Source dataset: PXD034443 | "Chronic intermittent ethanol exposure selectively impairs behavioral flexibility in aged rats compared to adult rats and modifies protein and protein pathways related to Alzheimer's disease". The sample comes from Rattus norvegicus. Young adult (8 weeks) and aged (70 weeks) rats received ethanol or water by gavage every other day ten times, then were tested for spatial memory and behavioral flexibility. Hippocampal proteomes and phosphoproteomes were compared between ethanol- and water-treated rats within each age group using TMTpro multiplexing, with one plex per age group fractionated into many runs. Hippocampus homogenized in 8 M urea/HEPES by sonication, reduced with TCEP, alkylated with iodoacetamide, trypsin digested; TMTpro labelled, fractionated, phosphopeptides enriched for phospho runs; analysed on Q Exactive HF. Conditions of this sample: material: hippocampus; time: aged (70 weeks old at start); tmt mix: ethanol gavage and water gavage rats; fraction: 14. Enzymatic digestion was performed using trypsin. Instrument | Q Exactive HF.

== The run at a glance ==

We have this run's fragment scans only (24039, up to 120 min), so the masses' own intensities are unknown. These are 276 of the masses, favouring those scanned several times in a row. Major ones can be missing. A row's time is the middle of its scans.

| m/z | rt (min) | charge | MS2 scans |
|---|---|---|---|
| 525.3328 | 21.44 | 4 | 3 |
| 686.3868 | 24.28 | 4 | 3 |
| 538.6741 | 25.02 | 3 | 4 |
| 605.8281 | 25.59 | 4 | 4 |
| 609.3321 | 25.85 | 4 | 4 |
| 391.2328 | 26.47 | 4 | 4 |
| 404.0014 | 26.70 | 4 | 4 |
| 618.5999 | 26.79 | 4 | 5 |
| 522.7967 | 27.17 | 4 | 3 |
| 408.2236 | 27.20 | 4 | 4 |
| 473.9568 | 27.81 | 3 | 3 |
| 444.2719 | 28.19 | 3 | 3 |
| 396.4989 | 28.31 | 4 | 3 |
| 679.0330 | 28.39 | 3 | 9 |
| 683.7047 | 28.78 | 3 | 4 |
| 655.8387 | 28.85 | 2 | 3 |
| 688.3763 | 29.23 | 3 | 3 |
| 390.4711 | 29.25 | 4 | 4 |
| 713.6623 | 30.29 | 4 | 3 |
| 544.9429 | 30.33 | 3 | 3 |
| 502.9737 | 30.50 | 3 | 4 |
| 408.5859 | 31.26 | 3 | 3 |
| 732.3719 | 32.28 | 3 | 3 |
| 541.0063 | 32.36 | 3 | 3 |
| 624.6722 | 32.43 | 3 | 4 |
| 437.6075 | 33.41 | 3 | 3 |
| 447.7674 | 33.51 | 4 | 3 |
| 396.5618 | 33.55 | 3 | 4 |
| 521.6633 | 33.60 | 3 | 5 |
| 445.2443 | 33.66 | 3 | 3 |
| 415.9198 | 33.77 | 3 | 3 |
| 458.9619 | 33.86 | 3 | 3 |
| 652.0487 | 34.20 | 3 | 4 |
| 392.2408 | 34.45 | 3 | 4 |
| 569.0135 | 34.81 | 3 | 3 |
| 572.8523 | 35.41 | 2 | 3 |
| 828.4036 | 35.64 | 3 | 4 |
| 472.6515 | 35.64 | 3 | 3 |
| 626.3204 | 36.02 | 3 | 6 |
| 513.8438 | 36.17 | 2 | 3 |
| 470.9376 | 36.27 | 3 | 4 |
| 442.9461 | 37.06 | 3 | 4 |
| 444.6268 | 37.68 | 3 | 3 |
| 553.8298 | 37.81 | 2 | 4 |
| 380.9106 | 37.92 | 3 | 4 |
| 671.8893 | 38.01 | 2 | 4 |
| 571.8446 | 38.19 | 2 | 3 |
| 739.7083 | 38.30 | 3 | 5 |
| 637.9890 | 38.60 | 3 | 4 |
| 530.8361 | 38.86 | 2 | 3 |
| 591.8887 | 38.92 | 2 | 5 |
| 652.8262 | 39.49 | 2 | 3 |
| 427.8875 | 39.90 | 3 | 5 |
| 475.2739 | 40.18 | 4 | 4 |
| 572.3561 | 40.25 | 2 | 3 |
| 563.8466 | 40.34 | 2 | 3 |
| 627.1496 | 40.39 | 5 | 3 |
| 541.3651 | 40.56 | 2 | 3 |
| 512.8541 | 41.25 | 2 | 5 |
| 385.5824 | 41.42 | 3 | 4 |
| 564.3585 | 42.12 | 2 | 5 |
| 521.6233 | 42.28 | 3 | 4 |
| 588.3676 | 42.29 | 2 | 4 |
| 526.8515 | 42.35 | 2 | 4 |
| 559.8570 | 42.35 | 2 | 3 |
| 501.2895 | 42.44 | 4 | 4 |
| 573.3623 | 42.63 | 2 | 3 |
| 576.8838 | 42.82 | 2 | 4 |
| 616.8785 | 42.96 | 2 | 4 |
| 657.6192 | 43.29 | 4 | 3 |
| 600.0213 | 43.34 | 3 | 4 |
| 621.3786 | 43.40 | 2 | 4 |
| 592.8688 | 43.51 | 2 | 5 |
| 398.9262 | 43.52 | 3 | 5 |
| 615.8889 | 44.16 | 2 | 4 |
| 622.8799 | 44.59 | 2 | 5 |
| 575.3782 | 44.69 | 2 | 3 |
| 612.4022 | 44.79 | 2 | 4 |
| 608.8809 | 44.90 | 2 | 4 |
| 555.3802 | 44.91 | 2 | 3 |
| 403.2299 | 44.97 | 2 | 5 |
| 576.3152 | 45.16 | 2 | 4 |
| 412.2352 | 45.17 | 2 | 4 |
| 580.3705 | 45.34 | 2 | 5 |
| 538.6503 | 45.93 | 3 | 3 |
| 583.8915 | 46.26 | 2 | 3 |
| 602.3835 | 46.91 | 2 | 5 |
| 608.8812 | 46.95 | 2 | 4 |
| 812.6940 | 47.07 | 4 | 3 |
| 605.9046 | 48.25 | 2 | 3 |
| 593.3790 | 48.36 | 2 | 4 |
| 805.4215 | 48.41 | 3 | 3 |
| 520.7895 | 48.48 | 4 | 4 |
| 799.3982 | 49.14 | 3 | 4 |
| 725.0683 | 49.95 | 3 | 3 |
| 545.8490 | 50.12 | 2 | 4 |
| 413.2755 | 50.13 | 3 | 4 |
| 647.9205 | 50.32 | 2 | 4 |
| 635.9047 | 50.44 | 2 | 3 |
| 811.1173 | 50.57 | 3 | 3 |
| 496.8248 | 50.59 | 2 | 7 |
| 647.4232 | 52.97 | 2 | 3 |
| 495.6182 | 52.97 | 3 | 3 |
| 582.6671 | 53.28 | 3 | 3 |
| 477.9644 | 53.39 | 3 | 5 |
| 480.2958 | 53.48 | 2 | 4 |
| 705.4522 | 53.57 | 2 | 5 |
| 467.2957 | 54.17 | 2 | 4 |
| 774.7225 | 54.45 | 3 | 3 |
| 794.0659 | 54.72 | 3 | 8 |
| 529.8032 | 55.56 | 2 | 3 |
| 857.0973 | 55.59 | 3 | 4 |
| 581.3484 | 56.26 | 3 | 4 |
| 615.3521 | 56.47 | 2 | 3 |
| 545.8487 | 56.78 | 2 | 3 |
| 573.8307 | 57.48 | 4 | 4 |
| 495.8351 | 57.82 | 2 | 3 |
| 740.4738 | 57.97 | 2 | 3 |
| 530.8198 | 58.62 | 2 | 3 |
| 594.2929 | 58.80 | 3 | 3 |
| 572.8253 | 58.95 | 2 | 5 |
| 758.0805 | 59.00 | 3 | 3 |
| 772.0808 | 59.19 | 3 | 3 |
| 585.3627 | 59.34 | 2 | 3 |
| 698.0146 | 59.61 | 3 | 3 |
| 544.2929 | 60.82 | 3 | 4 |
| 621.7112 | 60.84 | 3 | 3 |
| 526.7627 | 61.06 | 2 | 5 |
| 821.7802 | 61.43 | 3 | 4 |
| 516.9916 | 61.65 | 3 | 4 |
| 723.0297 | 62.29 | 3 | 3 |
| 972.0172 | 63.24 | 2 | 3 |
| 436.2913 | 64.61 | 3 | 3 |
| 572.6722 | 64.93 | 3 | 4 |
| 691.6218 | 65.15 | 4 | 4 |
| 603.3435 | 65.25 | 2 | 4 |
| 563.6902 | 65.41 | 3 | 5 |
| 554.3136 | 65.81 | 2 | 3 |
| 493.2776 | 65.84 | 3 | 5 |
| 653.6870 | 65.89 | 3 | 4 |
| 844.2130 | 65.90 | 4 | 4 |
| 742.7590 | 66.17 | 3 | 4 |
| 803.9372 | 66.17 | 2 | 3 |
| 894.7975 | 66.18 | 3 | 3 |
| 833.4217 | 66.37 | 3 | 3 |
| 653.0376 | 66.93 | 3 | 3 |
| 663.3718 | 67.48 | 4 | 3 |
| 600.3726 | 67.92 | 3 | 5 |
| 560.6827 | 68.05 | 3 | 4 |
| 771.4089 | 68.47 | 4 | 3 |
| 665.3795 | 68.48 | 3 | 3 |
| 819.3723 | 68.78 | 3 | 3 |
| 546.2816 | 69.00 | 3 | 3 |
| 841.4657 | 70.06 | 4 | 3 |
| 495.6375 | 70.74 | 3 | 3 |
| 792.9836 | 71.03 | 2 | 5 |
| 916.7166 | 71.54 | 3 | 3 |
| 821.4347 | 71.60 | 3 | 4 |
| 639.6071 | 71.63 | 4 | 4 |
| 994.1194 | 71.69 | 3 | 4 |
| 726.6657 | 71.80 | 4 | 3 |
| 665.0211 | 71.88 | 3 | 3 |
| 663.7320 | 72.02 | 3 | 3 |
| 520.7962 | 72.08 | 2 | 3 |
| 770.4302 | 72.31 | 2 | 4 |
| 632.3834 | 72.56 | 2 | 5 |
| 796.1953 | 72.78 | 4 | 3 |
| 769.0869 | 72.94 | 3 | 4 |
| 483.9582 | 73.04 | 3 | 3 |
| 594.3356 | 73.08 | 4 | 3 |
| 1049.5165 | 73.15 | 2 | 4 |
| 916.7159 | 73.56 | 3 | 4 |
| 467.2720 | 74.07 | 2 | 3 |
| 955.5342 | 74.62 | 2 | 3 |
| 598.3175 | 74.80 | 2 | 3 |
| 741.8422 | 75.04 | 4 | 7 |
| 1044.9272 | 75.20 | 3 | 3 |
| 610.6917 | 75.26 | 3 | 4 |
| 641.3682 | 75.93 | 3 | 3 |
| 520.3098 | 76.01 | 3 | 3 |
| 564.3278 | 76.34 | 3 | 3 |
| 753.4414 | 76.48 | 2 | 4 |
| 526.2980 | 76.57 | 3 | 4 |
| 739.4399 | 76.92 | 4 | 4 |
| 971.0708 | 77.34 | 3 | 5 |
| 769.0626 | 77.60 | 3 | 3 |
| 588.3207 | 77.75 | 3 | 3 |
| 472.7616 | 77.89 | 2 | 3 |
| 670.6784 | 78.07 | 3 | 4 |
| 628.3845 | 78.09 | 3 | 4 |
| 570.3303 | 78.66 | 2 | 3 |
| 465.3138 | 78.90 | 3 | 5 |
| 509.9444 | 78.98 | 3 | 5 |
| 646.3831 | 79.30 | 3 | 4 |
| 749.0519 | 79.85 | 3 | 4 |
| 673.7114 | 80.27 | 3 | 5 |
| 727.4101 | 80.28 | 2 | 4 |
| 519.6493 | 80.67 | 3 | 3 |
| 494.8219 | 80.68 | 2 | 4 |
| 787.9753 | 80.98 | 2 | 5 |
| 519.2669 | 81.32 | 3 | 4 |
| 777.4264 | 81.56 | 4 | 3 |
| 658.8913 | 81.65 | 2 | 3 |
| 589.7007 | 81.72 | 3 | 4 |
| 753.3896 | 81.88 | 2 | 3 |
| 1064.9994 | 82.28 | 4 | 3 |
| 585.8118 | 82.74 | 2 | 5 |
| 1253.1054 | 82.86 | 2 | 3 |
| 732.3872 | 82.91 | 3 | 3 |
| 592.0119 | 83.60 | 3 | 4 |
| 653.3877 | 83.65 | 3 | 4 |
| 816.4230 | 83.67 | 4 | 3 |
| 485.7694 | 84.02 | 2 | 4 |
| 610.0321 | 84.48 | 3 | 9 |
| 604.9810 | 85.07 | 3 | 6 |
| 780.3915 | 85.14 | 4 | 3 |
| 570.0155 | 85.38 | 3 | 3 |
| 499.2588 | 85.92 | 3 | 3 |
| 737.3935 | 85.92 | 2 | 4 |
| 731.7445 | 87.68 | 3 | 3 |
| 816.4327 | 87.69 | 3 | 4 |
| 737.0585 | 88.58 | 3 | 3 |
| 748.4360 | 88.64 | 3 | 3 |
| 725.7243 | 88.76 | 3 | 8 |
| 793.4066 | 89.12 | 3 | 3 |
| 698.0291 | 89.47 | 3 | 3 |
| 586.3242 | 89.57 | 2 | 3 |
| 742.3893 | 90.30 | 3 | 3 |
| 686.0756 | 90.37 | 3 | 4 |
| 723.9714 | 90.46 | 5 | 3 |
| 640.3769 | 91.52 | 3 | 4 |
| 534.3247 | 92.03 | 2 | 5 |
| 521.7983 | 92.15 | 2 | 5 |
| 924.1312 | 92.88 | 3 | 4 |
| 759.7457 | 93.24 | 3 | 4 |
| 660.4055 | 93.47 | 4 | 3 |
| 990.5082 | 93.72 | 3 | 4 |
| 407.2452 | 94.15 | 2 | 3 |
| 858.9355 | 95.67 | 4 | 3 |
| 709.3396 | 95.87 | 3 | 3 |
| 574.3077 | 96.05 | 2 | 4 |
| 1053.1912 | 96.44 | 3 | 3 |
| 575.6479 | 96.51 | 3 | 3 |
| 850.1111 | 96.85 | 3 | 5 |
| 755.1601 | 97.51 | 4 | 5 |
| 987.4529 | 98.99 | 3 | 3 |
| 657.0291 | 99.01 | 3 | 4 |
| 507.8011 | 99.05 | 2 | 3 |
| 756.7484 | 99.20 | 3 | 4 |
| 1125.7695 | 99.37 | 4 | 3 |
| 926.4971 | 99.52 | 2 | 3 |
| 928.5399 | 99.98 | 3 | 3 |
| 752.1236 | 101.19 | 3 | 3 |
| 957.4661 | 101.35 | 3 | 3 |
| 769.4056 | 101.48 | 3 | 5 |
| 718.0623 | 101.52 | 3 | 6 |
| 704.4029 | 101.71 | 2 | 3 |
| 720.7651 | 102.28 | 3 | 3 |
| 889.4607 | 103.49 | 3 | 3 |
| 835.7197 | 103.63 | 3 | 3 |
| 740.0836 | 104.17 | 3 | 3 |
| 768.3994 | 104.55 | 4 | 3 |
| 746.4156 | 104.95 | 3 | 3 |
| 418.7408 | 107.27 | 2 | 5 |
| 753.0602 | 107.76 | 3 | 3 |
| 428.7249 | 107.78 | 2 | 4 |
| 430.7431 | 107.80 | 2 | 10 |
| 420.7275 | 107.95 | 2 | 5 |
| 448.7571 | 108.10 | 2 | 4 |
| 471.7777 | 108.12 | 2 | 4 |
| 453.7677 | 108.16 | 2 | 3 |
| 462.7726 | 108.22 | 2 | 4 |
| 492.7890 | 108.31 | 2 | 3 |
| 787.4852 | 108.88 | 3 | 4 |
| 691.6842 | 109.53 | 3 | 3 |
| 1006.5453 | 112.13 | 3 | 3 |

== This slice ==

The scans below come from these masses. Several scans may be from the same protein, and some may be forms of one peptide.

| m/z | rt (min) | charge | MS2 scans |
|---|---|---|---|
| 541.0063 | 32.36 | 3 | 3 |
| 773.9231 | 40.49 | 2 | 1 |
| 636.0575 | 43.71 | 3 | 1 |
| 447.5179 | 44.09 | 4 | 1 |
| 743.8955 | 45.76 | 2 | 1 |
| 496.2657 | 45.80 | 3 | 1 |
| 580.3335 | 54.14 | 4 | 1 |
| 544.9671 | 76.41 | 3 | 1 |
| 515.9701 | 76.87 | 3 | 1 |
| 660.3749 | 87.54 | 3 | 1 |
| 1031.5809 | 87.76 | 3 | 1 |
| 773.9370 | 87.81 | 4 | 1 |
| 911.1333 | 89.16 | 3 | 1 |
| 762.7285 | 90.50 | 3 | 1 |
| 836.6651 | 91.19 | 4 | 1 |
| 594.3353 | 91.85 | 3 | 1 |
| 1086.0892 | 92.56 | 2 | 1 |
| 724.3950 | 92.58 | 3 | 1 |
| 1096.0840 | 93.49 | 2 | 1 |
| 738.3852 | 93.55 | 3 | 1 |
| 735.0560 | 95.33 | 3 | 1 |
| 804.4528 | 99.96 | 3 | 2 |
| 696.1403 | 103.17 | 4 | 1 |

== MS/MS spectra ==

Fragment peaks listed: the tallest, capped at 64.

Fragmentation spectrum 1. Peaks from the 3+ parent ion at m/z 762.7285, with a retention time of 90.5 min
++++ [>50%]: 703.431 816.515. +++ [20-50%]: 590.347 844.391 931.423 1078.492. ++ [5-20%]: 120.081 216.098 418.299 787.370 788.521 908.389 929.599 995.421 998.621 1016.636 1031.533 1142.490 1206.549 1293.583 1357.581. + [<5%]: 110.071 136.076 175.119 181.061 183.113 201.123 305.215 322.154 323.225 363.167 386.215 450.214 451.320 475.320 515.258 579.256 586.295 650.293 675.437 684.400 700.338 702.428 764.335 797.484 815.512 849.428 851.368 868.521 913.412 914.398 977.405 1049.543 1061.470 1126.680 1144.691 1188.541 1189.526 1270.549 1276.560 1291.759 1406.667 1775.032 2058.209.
Assignments: y1 (175.12); y2 (322.15); y3 (450.21); y4 (579.26); y5 (650.29); y6 (764.34); y7 (851.37); y8 (908.39); y9 (995.42); y10 (1142.49); y11 (1270.55); y12 (1357.58); b1 (418.30); b2 (475.32); b3 (590.35); b4 (703.43); b5 (816.52); b6 (929.60); b7 (1016.64); b8 (1144.69); b9 (1291.76); y3-64 (386.22); y4-64 (515.26); y5-64 (586.30); y6-64 (700.34); y7-64 (787.37); y8-64 (844.39); y9-64 (931.42); y9-18 (977.41); y10-64 (1078.49); y11-64 (1206.55); y12-64 (1293.58); y13-64 (1406.67); b7-18 (998.62); b8-18 (1126.68); a4 (675.44); a5 (788.52); internal IS-18 (183.11); internal IS (201.12); internal SQ (216.10); internal SQF (363.17); F immonium (120.08); whole tag (305.22)
Call: [TMTpro]-LGDLLISQFSGSNAEQM[Oxidation]R [near certain, 99%]
Source protein: Rho guanine nucleotide exchange factor 2 (Arhgef2, Q5FVC2)

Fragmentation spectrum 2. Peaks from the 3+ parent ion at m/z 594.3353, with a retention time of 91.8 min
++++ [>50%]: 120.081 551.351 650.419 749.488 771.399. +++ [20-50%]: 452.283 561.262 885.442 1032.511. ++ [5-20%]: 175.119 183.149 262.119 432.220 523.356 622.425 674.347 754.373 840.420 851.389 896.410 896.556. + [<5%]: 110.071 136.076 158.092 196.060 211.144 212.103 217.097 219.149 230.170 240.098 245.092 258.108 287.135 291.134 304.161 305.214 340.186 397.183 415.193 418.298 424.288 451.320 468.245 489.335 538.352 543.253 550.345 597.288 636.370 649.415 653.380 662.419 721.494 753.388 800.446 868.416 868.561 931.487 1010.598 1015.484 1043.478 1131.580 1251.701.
Assignments: y1 (175.12); y2 (304.16); y3 (432.22); y4 (561.26); y5 (674.35); y6 (771.40); y7 (885.44); y8 (1032.51); y9 (1131.58); b1 (452.28); b2 (551.35); b3 (650.42); b4 (749.49); b5 (896.56); b6 (1010.60); y1-17 (158.09); y2-17 (287.14); y3-17 (415.19); y4-18 (543.25); y6-18 (753.39); y6-17 (754.37); y7-17 (868.42); y8-17 (1015.48); a1 (424.29); a2 (523.36); a3 (622.43); a4 (721.49); a5 (868.56); internal PL-28 (183.15); internal PL (211.14); internal NP (212.10); internal EQ-18 (240.10); internal EQ (258.11); internal FN (262.12); internal PLE (340.19); internal PLEQ (468.25); internal PLEQE (597.29); F immonium (120.08); whole tag (305.21)
Call: [TMTpro]-FVVVFNPLEQER [near certain, 99%]
Source protein: Alpha-mannosidase (Man2a2, A0A0G2JWG1)

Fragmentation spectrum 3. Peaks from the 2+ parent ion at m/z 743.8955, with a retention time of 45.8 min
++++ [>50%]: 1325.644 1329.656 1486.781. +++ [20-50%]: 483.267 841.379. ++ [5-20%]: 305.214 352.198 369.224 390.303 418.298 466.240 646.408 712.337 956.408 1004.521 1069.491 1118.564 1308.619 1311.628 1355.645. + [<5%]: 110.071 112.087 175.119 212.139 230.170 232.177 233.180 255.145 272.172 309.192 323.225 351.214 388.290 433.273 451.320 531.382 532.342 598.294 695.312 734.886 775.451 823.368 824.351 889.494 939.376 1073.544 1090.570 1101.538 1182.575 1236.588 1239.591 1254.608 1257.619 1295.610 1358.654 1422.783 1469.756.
Assignments: y1 (175.12); y2 (272.17); y3 (369.22); y4 (483.27); y5 (598.29); y6 (712.34); y7 (841.38); y8 (956.41); y9 (1069.49); b1 (418.30); b2 (531.38); b3 (646.41); b4 (775.45); b5 (889.49); b6 (1004.52); b7 (1118.56); y2-17 (255.15); y3-18 (351.21); y3-17 (352.20); y4-17 (466.24); y6-17 (695.31); y7-18 (823.37); y7-17 (824.35); y8-17 (939.38); b7-17 (1101.54); a1 (390.30); a7 (1090.57); p-18^2 (734.89); p (1486.78); R-17 immonium (112.09); whole tag (305.21)
Call: [TMTpro]-ILDENDNPPR [near certain, 99%]
Source protein: Protocadherin 17 (Predicted) (Pcdh17, A6HU20)

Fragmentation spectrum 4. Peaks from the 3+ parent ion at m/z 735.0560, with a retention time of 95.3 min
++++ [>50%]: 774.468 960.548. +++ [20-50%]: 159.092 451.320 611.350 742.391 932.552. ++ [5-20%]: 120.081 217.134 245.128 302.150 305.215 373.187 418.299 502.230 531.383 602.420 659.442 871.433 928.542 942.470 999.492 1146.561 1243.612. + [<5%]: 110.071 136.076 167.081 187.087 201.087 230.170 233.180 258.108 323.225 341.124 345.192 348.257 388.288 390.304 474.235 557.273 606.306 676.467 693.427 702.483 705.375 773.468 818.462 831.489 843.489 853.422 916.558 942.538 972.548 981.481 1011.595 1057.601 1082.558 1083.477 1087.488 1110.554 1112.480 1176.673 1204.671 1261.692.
Assignments: y1 (451.32); y2 (611.35); y3 (742.39); y4 (871.43); y5 (942.47); y6 (999.49); y7 (1146.56); y8 (1243.61); b1 (418.30); b2 (531.38); b3 (602.42); b4 (659.44); b5 (774.47); b6 (960.55); b7 (1057.60); b8 (1204.67); b9 (1261.69); y4-18 (853.42); y6-18 (981.48); b6-18 (942.54); a1 (390.30); a6 (932.55); a8 (1176.67); internal AE (201.09); internal PF-28 (217.13); internal PF (245.13); internal GAE (258.11); internal PFG (302.15); internal PFGA (373.19); internal PFGAE (502.23); F immonium (120.08); W immonium (159.09); whole tag (305.22)
Call: [TMTpro]-LLAGDWPFGAEMC[Carbamidomethyl]K[TMTpro] [near certain, 99%]
Source protein: Endothelin receptor type B (Ednrb, P21451)

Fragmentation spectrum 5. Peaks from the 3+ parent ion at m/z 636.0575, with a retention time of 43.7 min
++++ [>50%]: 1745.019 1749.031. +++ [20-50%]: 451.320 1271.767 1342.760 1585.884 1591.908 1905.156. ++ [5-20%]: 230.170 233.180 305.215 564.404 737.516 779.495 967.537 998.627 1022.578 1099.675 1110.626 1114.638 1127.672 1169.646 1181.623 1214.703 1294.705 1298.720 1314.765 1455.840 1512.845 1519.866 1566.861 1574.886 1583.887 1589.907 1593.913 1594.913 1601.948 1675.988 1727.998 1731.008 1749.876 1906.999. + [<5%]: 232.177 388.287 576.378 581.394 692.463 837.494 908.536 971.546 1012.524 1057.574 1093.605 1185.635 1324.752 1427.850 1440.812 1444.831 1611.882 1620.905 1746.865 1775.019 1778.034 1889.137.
Assignments: y1 (451.32); y2 (564.40); y3 (692.46); y4 (779.50); y5 (908.54); y6 (1022.58); y7 (1169.65); b1 (737.52); b3 (998.63); b4 (1127.67); b5 (1214.70); b6 (1342.76); b7 (1455.84); b6-18 (1324.75); a4 (1099.68); a6 (1314.77); a7 (1427.85); whole tag (305.22)
Call: [TMTpro]-K[TMTpro]FNESQIK[TMTpro] [near certain, 99%]
Source protein: Rho GTPase-activating protein 5 (Arhgap5, A6HBI5)

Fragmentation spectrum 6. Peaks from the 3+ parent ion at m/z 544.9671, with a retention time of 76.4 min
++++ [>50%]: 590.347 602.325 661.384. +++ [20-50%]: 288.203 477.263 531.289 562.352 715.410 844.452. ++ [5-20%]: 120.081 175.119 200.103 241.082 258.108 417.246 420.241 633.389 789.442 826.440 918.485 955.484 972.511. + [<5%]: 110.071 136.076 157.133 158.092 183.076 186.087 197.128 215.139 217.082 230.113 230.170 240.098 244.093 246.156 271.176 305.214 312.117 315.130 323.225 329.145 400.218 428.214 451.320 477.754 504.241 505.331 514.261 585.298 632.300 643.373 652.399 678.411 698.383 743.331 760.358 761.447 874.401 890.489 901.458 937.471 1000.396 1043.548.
Assignments: y1 (175.12); y2 (288.20); y3 (417.25); y4 (531.29); y5 (602.33); y6 (715.41); y7 (844.45); y8 (972.51); y9 (1043.55); b1 (420.24); b2 (477.26); b3 (590.35); b4 (661.38); b5 (789.44); b6 (918.49); y1-17 (158.09); y2-17 (271.18); y3-17 (400.22); y4-17 (514.26); y5-17 (585.30); y6-17 (698.38); y7-18 (826.44); y8-17 (955.48); y8-18^2 (477.75); b4-18 (643.37); b6-17 (901.46); a3 (562.35); a4 (633.39); a5 (761.45); a6 (890.49); internal AN (186.09); internal AQ (200.10); internal QE-28 (230.11); internal QE-18 (240.10); internal NE (244.09); internal QE (258.11); internal ANE (315.13); internal AQE (329.15); internal ELAN (428.21); whole tag (305.21)
Call: [TMTpro]-DGLAQELANEIR [near certain, 99%]
Source protein: Rho GTPase-activating protein 5 (Arhgap5, A6HBI5)

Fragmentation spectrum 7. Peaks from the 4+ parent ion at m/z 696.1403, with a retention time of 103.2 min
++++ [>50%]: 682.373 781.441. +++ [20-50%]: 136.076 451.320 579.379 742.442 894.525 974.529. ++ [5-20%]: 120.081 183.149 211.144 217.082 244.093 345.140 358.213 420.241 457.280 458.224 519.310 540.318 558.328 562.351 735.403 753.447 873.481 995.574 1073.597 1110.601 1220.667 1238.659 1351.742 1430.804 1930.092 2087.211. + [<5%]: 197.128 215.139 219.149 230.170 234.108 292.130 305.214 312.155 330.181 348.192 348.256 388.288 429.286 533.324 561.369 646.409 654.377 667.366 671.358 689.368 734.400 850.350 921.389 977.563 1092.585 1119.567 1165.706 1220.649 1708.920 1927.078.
Assignments: y1 (451.32); y2 (579.38); y3 (742.44); y4 (873.48); y5 (974.53); y6 (1073.60); y7 (1220.67); y9 (1430.80); b1 (420.24); b2 (519.31); b3 (682.37); b4 (781.44); b5 (894.53); b6 (995.57); b7 (1110.60); b8 (1238.66); b9 (1351.74); y2-18 (561.37); y2-17 (562.35); b6-18 (977.56); b7-18 (1092.59); b8-18 (1220.65); a3 (654.38); a4 (753.45); internal IP-28 (183.15); internal IT-18 (197.13); internal IP (211.14); internal IT (215.14); internal TD (217.08); internal DQ (244.09); internal YQ (292.13); internal FVT-18 (330.18); internal TDQ (345.14); internal FVT (348.19); internal PIF (358.21); internal PIFV (457.28); internal ITDQ (458.22); internal PIFVT (558.33); internal PIFVTM (689.37); F immonium (120.08); Y immonium (136.08); whole tag (305.21)
Call: [TMTpro]-DVYVITDQIPIFVTMYQK[TMTpro] [near certain, 99%]
Source protein: Transmembrane glycoprotein NMB (Gpnmb, Q6P7C7)

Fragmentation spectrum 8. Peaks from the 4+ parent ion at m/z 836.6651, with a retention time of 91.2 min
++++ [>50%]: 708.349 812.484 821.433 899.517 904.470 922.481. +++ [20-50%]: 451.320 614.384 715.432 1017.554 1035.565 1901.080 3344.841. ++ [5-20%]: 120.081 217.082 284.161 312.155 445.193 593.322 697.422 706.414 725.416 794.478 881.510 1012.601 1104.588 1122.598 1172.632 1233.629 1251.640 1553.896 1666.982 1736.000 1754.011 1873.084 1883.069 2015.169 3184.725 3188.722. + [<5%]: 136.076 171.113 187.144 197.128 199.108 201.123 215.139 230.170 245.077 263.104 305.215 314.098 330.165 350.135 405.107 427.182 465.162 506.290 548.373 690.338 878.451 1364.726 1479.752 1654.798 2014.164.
Assignments: y1 (451.32); y2 (614.38); y3 (715.43); y4 (812.48); y5 (899.52); y6 (1012.60); y7 (1172.63); b2 (506.29); b3 (593.32); b4 (708.35); b5 (821.43); b6 (922.48); b7 (1035.57); b8 (1122.60); b9 (1251.64); b10 (1364.73); b11 (1479.75); y3-18 (697.42); y4-18 (794.48); y5-18 (881.51); b4-18 (690.34); b6-18 (904.47); b7-18 (1017.55); b8-18 (1104.59); b9-18 (1233.63); internal PT-28 (171.11); internal IT-28 (187.14); internal IT-18 (197.13); internal PT (199.11); internal IS (201.12); internal IT (215.14); internal SE (217.08); internal DE (245.08); internal FD (263.10); internal DIT-18 (312.16); internal DIT (330.17); internal DSF (350.14); internal DEC[Carbamidomethyl] (405.11); internal SELD (445.19); internal DSFD (465.16); F immonium (120.08); Y immonium (136.08); whole tag (305.22)
Call: [TMTpro]-SNSDITISELDVDSFDEC[Carbamidomethyl]ISPTYK[TMTpro] [near certain, 99%]
Source protein: Signal-induced proliferation-associated 1-like protein 1 (Sipa1l1, O35412)

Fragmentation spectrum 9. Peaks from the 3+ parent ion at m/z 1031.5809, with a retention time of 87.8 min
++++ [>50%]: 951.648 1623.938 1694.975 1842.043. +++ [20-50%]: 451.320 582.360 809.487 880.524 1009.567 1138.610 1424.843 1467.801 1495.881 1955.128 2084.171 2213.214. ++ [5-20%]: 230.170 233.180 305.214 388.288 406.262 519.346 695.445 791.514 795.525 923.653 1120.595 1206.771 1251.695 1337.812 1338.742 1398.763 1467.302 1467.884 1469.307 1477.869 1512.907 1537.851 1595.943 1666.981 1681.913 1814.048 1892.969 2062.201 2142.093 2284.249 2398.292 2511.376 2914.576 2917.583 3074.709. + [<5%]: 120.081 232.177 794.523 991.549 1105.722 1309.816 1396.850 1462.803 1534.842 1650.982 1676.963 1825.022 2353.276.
Assignments: y1 (451.32); y2 (582.36); y3 (695.45); y4 (809.49); y5 (880.52); y6 (1009.57); y7 (1138.61); y8 (1251.70); y9 (1398.76); y17 (2142.09); b1 (406.26); b2 (519.35); b3 (951.65); b5 (1105.72); b6 (1206.77); b7 (1337.81); b8 (1424.84); b9 (1495.88); b10 (1623.94); b11 (1694.98); b12 (1842.04); b13 (1955.13); b14 (2084.17); b15 (2213.21); b16 (2284.25); b17 (2398.29); b18 (2511.38); y6-18 (991.55); y7-18 (1120.60); b9-18 (1477.87); b11-18 (1676.96); b12-17 (1825.02); a3 (923.65); a7 (1309.82); a8 (1396.85); a9 (1467.88); a10 (1595.94); a11 (1666.98); a12 (1814.05); F immonium (120.08); whole tag (305.21)
Call: [TMTpro]-TLK[TMTpro]PGTMSAQAFLEEANLMK[TMTpro] [near certain, 99%]
Source protein: Tyrosine-protein kinase Lyn (Lyn, Q07014)

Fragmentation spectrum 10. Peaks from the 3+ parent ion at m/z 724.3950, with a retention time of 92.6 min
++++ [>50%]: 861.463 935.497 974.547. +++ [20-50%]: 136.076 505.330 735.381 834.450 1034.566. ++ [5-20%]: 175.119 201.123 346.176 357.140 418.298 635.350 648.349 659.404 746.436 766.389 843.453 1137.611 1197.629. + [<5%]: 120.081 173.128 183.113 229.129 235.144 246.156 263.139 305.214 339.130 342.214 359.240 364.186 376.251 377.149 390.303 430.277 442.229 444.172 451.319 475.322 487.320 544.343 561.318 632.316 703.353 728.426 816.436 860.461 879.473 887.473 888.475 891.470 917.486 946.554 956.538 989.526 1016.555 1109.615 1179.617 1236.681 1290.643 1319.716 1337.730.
Assignments: y1 (175.12); y2 (246.16); y3 (359.24); y4 (430.28); y5 (561.32); y6 (648.35); y7 (735.38); y8 (834.45); y9 (935.50); y10 (1034.57); y11 (1197.63); b1 (418.30); b2 (505.33); b4 (659.40); b5 (746.44); b6 (861.46); b7 (974.55); b8 (1137.61); b9 (1236.68); b10 (1337.73); y2-17 (229.13); y3-17 (342.21); y8-18 (816.44); y9-18 (917.49); y10-18 (1016.56); y11-18 (1179.62); b2-18 (487.32); b5-18 (728.43); b6-18 (843.45); b7-18 (956.54); b10-18 (1319.72); a1 (390.30); a7 (946.55); a8 (1109.62); internal VT-28 (173.13); internal VT-18 (183.11); internal VT (201.12); internal YV-28 (235.14); internal YV (263.14); internal YVT-18 (346.18); internal PGSD (357.14); internal YVT (364.19); internal SSMA (377.15); Y immonium (136.08); whole tag (305.21)
Call: [TMTpro]-LSPGSDIYVTVSSMALAR [near certain, 99%]
Source protein: Signal-induced proliferation-associated 1-like protein 1 (Sipa1l1, O35412)
Probable co-eluting peptide: [TMTpro]-AVC[Carbamidomethyl]MLSNTTAIAEAWAR, 3+, precursor 723.71. Ions: b2 (475.32); y5 (632.32); b3 (635.35); y6 (703.35); b4 (766.39); b5 (879.47); y8 (887.47); y12 (1290.64)

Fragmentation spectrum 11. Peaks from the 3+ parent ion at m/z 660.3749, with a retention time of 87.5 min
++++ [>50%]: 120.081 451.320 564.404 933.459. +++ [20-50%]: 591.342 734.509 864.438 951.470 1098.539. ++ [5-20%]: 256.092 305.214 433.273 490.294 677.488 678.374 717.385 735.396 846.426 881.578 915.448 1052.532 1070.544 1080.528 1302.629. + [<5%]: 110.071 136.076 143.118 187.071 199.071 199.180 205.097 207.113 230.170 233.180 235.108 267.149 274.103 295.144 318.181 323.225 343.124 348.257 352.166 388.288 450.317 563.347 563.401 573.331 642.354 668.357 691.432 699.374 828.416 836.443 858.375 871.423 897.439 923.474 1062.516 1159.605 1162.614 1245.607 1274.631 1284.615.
Assignments: y1 (451.32); y2 (564.40); y3 (677.49); y4 (734.51); y5 (881.58); b1 (433.27); b2 (490.29); b3 (591.34); b4 (678.37); b5 (735.40); b6 (864.44); b7 (951.47); b8 (1098.54); b9 (1245.61); b10 (1302.63); b3-18 (573.33); b5-18 (717.39); b6-18 (846.43); b7-18 (933.46); b8-18 (1080.53); b10-18 (1284.62); a3 (563.35); a6 (836.44); a7 (923.47); a8 (1070.54); a10 (1274.63); internal GE (187.07); internal FG (205.10); internal SF-28 (207.11); internal SF (235.11); internal SGE-18 (256.09); internal FF-28 (267.15); internal SGE (274.10); internal FF (295.14); internal FGL (318.18); internal FFG (352.17); F immonium (120.08); whole tag (305.21)
Call: [TMTpro]-QGTSGESFFGLLK[TMTpro] [near certain, 99%]
Source protein: Signal-induced proliferation-associated 1-like protein 1 (Sipa1l1, O35412)

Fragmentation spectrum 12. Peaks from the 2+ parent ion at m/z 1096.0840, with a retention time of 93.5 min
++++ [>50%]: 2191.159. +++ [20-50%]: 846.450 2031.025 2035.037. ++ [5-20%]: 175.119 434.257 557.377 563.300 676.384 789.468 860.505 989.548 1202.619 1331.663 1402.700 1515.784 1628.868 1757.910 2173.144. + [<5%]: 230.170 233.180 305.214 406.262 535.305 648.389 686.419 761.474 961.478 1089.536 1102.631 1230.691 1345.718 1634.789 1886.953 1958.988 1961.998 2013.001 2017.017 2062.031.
Assignments: y1 (175.12); y5 (557.38); y6 (686.42); y7 (846.45); y8 (961.48); y9 (1089.54); y10 (1202.62); y11 (1331.66); y12 (1402.70); y13 (1515.78); y14 (1628.87); y15 (1757.91); b1 (434.26); b2 (563.30); b3 (676.38); b4 (789.47); b5 (860.51); b6 (989.55); b7 (1102.63); b8 (1230.69); b9 (1345.72); b11 (1634.79); a1 (406.26); a2 (535.31); a3 (648.39); a4 (761.47); p (2191.16); whole tag (305.21)
Call: [TMTpro]-EELIAELQDC[Carbamidomethyl]EGLIVR [near certain, 99%]
Source protein: D-3-phosphoglycerate dehydrogenase (Phgdh, O08651)

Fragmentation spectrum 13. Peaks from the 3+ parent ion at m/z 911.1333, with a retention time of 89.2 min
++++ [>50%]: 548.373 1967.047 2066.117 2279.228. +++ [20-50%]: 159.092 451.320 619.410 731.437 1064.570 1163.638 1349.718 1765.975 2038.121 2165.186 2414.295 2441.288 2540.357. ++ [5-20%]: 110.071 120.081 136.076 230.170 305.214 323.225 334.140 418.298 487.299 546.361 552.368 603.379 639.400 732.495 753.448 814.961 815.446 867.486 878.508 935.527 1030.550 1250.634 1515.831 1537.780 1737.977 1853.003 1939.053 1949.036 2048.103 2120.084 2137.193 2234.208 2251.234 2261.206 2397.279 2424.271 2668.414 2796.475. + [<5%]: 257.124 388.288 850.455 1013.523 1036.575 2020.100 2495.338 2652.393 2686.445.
Assignments: y1 (451.32); y2 (552.37); y3 (639.40); y4 (753.45); y5 (867.49); y6 (1030.55); y8 (1250.63); b1 (418.30); b3 (546.36); b4 (603.38); b5 (731.44); b6 (878.51); b7 (935.53); b8 (1064.57); b9 (1163.64); b10 (1349.72); b12 (1537.78); y5-17 (850.46); y6-17 (1013.52); a8 (1036.58); internal AGQ (257.12); internal FGE (334.14); F immonium (120.08); Y immonium (136.08); W immonium (159.09); whole tag (305.21)
Call: [TMTpro]-LGAGQFGEVWMGYYNNSTK[TMTpro] picked at isotope +1 [near certain, 99%]
Source protein: Tyrosine-protein kinase Lyn (Lyn, Q07014)

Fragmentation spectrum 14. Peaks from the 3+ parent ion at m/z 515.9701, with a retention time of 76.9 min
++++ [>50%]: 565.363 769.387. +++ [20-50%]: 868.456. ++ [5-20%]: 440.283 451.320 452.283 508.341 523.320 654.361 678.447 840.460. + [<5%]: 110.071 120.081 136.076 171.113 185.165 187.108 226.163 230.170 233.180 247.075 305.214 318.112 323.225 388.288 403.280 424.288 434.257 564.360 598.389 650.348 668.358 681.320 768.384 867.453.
Assignments: y1 (451.32); y1^2 (226.16); y2 (508.34); y3 (565.36); y4 (678.45); b1 (452.28); b2 (523.32); b3 (654.36); b4 (769.39); b5 (868.46); a1 (424.29); a5 (840.46); internal IG (171.11); internal MD (247.08); internal AMD (318.11); F immonium (120.08); whole tag (305.21)
Call: [TMTpro]-FAMDVIGGK[TMTpro] [near certain, 99%]
Source protein: Tyrosine-protein phosphatase non-receptor type 23 (Ptpn23, O88902)

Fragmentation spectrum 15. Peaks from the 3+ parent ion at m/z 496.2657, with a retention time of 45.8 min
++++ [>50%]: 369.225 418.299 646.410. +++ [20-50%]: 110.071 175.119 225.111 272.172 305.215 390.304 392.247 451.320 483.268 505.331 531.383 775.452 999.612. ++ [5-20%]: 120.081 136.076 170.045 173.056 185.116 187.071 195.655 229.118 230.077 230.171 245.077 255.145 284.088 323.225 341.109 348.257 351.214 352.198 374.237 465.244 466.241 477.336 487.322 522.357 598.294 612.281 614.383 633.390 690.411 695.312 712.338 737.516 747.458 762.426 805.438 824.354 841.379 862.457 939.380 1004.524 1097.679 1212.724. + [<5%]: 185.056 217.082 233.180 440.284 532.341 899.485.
Same neutral mass as scan 3, in a different charge state and at about the same time. Recurring here: that scan's b6, y1, y2, y3, y4, y5, y6 and y7.
Assignments: y1 (175.12); y2 (272.17); y3 (369.23); y3^2 (185.12); y4 (483.27); y5 (598.29); y6 (712.34); y7 (841.38); b1 (418.30); b2 (531.38); b3 (646.41); b4 (775.45); b6 (1004.52); y2-17 (255.15); y3-18 (351.21); y3-17 (352.20); y4-17 (466.24); y6-17 (695.31); y7-17 (824.35); y8-17 (939.38); a1 (390.30); a4 (747.46); internal DE-28 (217.08); internal LD (229.12); internal ND (230.08); internal DE (245.08); whole tag (305.22)
Call: [TMTpro]-ILDENDNPPR [near certain, 99%]
Source protein: Protocadherin 17 (Predicted) (Pcdh17, A6HU20)

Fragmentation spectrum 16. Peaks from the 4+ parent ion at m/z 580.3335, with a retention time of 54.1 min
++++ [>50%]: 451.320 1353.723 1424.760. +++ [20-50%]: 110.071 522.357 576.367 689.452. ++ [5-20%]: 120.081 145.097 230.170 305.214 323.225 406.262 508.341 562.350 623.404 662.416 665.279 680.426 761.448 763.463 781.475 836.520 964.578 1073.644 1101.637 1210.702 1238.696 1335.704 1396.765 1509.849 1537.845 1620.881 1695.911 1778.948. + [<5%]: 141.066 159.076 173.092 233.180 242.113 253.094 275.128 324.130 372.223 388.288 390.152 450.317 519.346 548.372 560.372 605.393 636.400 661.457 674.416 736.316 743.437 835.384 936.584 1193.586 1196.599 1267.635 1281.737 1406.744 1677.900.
Assignments: y1 (451.32); y2 (522.36); y3 (623.40); y4 (680.43); y5 (781.48); b1 (406.26); b2 (519.35); b3 (576.37); b4 (689.45); b5 (836.52); b6 (964.58); b7 (1101.64); b8 (1238.70); b9 (1353.72); b10 (1424.76); b11 (1537.85); b13 (1695.91); y3-18 (605.39); y4-18 (662.42); y5-18 (763.46); b9-18 (1335.70); b10-18 (1406.74); b12-18 (1620.88); b13-18 (1677.90); b14-18 (1778.95); a3 (548.37); a4 (661.46); a6 (936.58); a7 (1073.64); a8 (1210.70); a10 (1396.77); a11 (1509.85); internal TG-18 (141.07); internal TA-28 (145.10); internal TG (159.08); internal TA (173.09); internal HD (253.09); internal HDA (324.13); internal HHD (390.15); H immonium (110.07); F immonium (120.08); whole tag (305.21)
Call: [TMTpro]-TLGLFQHHDAITGTAK[TMTpro] [near certain, 99%]
Source protein: Alpha-mannosidase (Man2a2, A0A0G2JWG1)

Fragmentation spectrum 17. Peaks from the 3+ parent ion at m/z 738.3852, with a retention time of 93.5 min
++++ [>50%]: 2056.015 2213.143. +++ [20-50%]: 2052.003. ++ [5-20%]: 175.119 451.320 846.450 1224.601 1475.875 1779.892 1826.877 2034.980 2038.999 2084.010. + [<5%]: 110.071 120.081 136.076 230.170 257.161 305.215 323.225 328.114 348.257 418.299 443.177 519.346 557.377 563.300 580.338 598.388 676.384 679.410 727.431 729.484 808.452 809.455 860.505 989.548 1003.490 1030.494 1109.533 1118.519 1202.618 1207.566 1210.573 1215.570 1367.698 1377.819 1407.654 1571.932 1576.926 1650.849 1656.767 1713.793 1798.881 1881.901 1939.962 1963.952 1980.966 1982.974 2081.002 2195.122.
Relative to scan 12, the neutral mass is about 21.98 Da heavier. Shared peaks include that scan's b2, b3, b5, y1, y5, y7 and y10. Shifted by that mass: scan 12's b9 to 1367.70, b11 to 1656.77, y14 to 1650.85, y15 to 1779.89.
Assignments: y1 (175.12); y5 (557.38); y7 (846.45); y10 (1202.62); y14 (1650.85); y15 (1779.89); b2 (563.30); b3 (676.38); b5 (860.51); b9 (1367.70); b11 (1656.77); b12 (1713.79); b13 (1826.88); b14 (1939.96); y2-17 (257.16); y12-17 (1407.65); a13 (1798.88); p (2213.14); whole tag (305.22)
Call: [TMTpro]-EELIAELQDC[Carbamidomethyl]EGLIVR with a sodium ion in place of a proton (+21.982 Da); the site is not settled [very likely, 90%]
Source protein: D-3-phosphoglycerate dehydrogenase (Phgdh, O08651)

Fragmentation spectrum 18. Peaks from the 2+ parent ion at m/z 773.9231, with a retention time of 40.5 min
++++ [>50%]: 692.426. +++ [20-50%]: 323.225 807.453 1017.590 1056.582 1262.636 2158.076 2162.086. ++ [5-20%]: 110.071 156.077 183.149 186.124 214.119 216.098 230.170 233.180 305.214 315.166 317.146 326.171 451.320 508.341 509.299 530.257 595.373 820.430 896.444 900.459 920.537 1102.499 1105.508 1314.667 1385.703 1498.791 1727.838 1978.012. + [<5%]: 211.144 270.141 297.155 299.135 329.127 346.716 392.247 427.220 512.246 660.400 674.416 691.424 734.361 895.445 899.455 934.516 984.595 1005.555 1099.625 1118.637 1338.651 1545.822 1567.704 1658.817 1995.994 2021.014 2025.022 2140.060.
Assignments: y1 (451.32); y2 (508.34); y3 (595.37); y4 (692.43); y5 (807.45); y6 (920.54); y7 (1017.59); y7^2 (509.30); y8 (1118.64); b2 (214.12); b3 (315.17); b5 (530.26); y4-18 (674.42); b3-18 (297.16); b5-18 (512.25); a2 (186.12); internal TNT-18 (299.14); internal TNT (317.15); internal PID (326.17); internal TPID (427.22); whole tag (305.21)
Call: NVTNTPIDPSGK[TMTpro] [near certain, 99%]
Source protein: Signal-induced proliferation-associated 1-like protein 1 (Sipa1l1, O35412)

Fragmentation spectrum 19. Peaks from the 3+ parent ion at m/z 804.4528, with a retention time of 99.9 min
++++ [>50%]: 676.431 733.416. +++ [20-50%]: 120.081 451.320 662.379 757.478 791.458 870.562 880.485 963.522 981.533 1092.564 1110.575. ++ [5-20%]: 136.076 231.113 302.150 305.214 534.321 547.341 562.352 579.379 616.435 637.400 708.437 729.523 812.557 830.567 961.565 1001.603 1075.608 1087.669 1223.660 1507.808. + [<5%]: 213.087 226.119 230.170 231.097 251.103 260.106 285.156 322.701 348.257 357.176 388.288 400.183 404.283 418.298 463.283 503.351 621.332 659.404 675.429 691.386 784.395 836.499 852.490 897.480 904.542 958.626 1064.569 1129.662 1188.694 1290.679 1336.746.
Assignments: y1 (451.32); y2 (579.38); y3 (676.43); y4 (791.46); y5 (904.54); y6 (961.57); y7 (1075.61); y8 (1188.69); b2 (463.28); b3 (534.32); b4 (662.38); b5 (733.42); b6 (880.49); b7 (981.53); b8 (1110.58); b9 (1223.66); b10 (1336.75); b12 (1507.81); y2-17 (562.35); y3-17 (659.40); b7-18 (963.52); b8-18 (1092.56); a6 (852.49); internal DP (213.09); internal PQ (226.12); internal TE (231.10); internal LNG (285.16); internal NGLD (400.18); F immonium (120.08); whole tag (305.21)
Call: [TMTpro]-SAAQAFTELLNGLDPQK[TMTpro] [near certain, 99%]
Source protein: E3 ubiquitin-protein ligase TTC3 (Ttc3, D3ZSP7)

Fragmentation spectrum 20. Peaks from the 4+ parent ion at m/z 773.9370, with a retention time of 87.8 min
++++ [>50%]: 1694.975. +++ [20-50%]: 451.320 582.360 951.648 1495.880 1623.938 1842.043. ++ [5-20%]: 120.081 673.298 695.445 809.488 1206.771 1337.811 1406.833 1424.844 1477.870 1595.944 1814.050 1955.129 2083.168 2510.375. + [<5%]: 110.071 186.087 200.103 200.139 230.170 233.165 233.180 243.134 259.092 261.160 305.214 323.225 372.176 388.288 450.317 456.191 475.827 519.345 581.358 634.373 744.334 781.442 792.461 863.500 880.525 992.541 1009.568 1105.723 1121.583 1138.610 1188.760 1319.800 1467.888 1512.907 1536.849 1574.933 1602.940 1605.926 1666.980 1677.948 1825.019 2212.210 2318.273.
Same neutral mass as scan 9, in a different charge state and at about the same time. Shared peaks include that scan's b13, y1, y2, y3, y4, y5, y6 and y7.
Assignments: y1 (451.32); y2 (582.36); y3 (695.45); y4 (809.49); y5 (880.53); y6 (1009.57); y7 (1138.61); b2 (519.35); b3 (951.65); b5 (1105.72); b6 (1206.77); b7 (1337.81); b8 (1424.84); b9 (1495.88); b10 (1623.94); b11 (1694.98); b12 (1842.04); b13 (1955.13); y4-17 (792.46); y5-17 (863.50); y6-17 (992.54); y7-17 (1121.58); b6-18 (1188.76); b7-18 (1319.80); b8-18 (1406.83); b9-18 (1477.87); b10-18 (1605.93); b11-17 (1677.95); b12-17 (1825.02); a9 (1467.89); a10 (1595.94); a11 (1666.98); a12 (1814.05); internal AN (186.09); internal AQ (200.10); internal FL-28 (233.17); internal LE (243.13); internal EE (259.09); internal FL (261.16); internal LEE (372.18); F immonium (120.08); whole tag (305.21)
Call: [TMTpro]-TLK[TMTpro]PGTMSAQAFLEEANLMK[TMTpro] [near certain, 99%]
Source protein: Tyrosine-protein kinase Lyn (Lyn, Q07014)

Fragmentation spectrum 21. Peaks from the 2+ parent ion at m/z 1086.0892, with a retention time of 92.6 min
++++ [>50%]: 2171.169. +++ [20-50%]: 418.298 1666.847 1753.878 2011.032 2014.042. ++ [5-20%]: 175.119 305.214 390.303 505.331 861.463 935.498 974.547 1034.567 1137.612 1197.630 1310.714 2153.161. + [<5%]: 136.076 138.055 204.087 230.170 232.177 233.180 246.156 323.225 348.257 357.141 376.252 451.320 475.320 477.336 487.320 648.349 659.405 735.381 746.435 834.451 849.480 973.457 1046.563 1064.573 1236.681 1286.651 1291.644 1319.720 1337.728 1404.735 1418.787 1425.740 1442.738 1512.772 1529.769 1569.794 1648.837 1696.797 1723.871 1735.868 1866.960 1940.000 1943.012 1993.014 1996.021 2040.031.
The same neutral mass as scan 10, at another charge and at about the same time. Shared peaks include scan 10's y1, y2, y6, y7, y8, y9, y10 and y11.
Assignments: y1 (175.12); y2 (246.16); y6 (648.35); y7 (735.38); y8 (834.45); y9 (935.50); y10 (1034.57); y11 (1197.63); y12 (1310.71); y13 (1425.74); y14 (1512.77); y15 (1569.79); y16 (1666.85); y17 (1753.88); b1 (418.30); b2 (505.33); b4 (659.41); b5 (746.44); b6 (861.46); b7 (974.55); b8 (1137.61); b9 (1236.68); b10 (1337.73); y16-18 (1648.84); y17-18 (1735.87); b2-18 (487.32); b10-18 (1319.72); b11-18 (1418.79); a1 (390.30); a2 (477.34); p (2171.17); internal PGSD (357.14); Y immonium (136.08); whole tag (305.21)
Call: [TMTpro]-LSPGSDIYVTVSSMALAR [near certain, 99%]
Source protein: Signal-induced proliferation-associated 1-like protein 1 (Sipa1l1, O35412)

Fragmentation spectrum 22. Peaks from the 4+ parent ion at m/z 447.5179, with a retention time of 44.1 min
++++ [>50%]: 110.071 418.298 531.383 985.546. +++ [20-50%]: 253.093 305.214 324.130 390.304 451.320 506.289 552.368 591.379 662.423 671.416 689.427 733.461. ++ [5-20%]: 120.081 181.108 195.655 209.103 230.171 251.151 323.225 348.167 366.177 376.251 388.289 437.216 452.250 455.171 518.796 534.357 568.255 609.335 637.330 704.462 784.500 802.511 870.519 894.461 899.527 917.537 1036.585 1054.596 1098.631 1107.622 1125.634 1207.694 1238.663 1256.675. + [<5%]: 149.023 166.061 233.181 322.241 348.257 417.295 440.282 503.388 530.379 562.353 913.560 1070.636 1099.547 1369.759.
Assignments: y1 (451.32); y2 (552.37); y3 (689.43); y4 (802.51); y5 (917.54); y6 (1054.60); y7 (1125.63); y8 (1256.68); y9 (1369.76); b1 (418.30); b2 (531.38); b3 (662.42); b4 (733.46); b5 (870.52); b6 (985.55); b7 (1098.63); y2-18 (534.36); y3-18 (671.42); y4-18 (784.50); y5-18 (899.53); y6-18 (1036.59); y6-18^2 (518.80); y7-18 (1107.62); y8-18 (1238.66); a1 (390.30); a2 (503.39); a7 (1070.64); internal AH-28 (181.11); internal AH (209.10); internal IH (251.15); internal HD (253.09); internal AHD (324.13); internal HDI (366.18); internal AHDI (437.22); internal MAHD (455.17); H immonium (110.07); whole tag (305.21)
Call: [TMTpro]-ILMAHDIHTK[TMTpro] [near certain, 99%]
Source protein: N-acetyltaurine hydrolase (Pter, Q63530)

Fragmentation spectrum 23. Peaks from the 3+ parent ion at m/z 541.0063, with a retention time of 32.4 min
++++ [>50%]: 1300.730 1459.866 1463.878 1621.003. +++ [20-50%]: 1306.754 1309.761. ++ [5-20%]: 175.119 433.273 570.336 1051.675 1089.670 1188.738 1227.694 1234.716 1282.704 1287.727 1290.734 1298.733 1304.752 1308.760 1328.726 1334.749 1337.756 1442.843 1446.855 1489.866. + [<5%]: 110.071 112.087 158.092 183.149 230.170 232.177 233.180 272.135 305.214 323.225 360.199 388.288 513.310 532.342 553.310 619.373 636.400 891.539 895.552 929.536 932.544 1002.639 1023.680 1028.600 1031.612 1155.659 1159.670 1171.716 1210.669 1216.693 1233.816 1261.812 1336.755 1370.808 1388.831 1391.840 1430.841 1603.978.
Assignments: y1 (175.12); y3 (360.20); y5 (570.34); y6 (1002.64); y7 (1089.67); y8 (1188.74); b1 (433.27); b2 (532.34); b3 (619.37); b4 (1051.68); b6 (1261.81); y1-17 (158.09); y2-17 (272.14); y5-17 (553.31); y8-17 (1171.72); a4 (1023.68); a6 (1233.82); p (1621.00); R-17 immonium (112.09); whole tag (305.21)
Call: [TMTpro]-QVSK[TMTpro]PLANR [very likely, 90%]
Source protein: Outer mitochondrial membrane lipid metabolism regulator OPA3 (Opa3, A0A8I6AQB7)

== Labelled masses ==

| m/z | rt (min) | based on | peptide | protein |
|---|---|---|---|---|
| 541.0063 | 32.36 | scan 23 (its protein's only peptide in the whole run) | [TMTpro]-QVSK[TMTpro]PLANR | Opa3 (rests on one peptide) |
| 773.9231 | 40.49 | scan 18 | NVTNTPIDPSGK[TMTpro] | Sipa1l1 |
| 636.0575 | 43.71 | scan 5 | [TMTpro]-K[TMTpro]FNESQIK[TMTpro] | Arhgap5 |
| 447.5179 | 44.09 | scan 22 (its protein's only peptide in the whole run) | [TMTpro]-ILMAHDIHTK[TMTpro] | Pter (rests on one peptide) |
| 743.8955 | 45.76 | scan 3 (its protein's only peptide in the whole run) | [TMTpro]-ILDENDNPPR | Pcdh17 (rests on one peptide) |
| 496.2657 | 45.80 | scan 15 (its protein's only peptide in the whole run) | [TMTpro]-ILDENDNPPR | Pcdh17 (rests on one peptide) |
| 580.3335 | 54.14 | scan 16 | [TMTpro]-TLGLFQHHDAITGTAK[TMTpro] | Man2a2 |
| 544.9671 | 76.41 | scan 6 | [TMTpro]-DGLAQELANEIR | Arhgap5 |
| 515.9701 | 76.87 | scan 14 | [TMTpro]-FAMDVIGGK[TMTpro] | Ptpn23 |
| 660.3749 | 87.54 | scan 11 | [TMTpro]-QGTSGESFFGLLK[TMTpro] | Sipa1l1 |
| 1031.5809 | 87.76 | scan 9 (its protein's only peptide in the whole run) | [TMTpro]-TLK[TMTpro]PGTMSAQAFLEEANLMK[TMTpro] | Lyn (rests on one peptide) |
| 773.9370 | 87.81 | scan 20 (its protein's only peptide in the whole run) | [TMTpro]-TLK[TMTpro]PGTMSAQAFLEEANLMK[TMTpro] | Lyn (rests on one peptide) |
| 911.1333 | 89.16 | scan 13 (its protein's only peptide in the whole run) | [TMTpro]-LGAGQFGEVWMGYYNNSTK[TMTpro] picked at isotope +1 | Lyn (rests on one peptide) |
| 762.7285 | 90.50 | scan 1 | [TMTpro]-LGDLLISQFSGSNAEQM[Oxidation]R | Arhgef2 |
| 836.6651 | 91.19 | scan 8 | [TMTpro]-SNSDITISELDVDSFDEC[Carbamidomethyl]ISPTYK[TMTpro] | Sipa1l1 |
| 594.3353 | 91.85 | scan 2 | [TMTpro]-FVVVFNPLEQER | Man2a2 |
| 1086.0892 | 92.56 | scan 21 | [TMTpro]-LSPGSDIYVTVSSMALAR | Sipa1l1 |
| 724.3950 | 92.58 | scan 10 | [TMTpro]-LSPGSDIYVTVSSMALAR | Sipa1l1 |
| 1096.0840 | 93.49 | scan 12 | [TMTpro]-EELIAELQDC[Carbamidomethyl]EGLIVR | Phgdh |
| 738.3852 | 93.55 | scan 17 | [TMTpro]-EELIAELQDC[Carbamidomethyl]EGLIVR, carrying a sodium ion in place of a proton (+21.982 Da) at an undetermined site | Phgdh |
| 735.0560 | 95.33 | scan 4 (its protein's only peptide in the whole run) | [TMTpro]-LLAGDWPFGAEMC[Carbamidomethyl]K[TMTpro] | Ednrb (rests on one peptide) |
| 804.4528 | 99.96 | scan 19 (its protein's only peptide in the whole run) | [TMTpro]-SAAQAFTELLNGLDPQK[TMTpro] | Ttc3 (rests on one peptide) |
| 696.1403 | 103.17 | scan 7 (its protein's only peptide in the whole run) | [TMTpro]-DVYVITDQIPIFVTMYQK[TMTpro] | Gpnmb (rests on one peptide) |

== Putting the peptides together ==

- Scans 2 and 16: 2 peptides of Alpha-mannosidase (Man2a2, A0A0G2JWG1). These scans cover residues 562-577 and 649-660 of its 1175 residues.
- Scans 5 and 6: 2 peptides of Rho GTPase-activating protein 5 (Arhgap5, A6HBI5). These scans cover residues 604-615 and 740-747 of its 1503 residues.
- Scans 8, 10, 11, 18 and 21: 4 peptides of Signal-induced proliferation-associated 1-like protein 1 (Sipa1l1, O35412). These scans cover residues 174-197, 215-227, 859-870 and 1165-1182 of its 1822 residues.
- Scans 9, 13 and 20: 2 peptides of Tyrosine-protein kinase Lyn (Lyn, Q07014). These scans cover residues 253-271 and 276-295 of its 512 residues.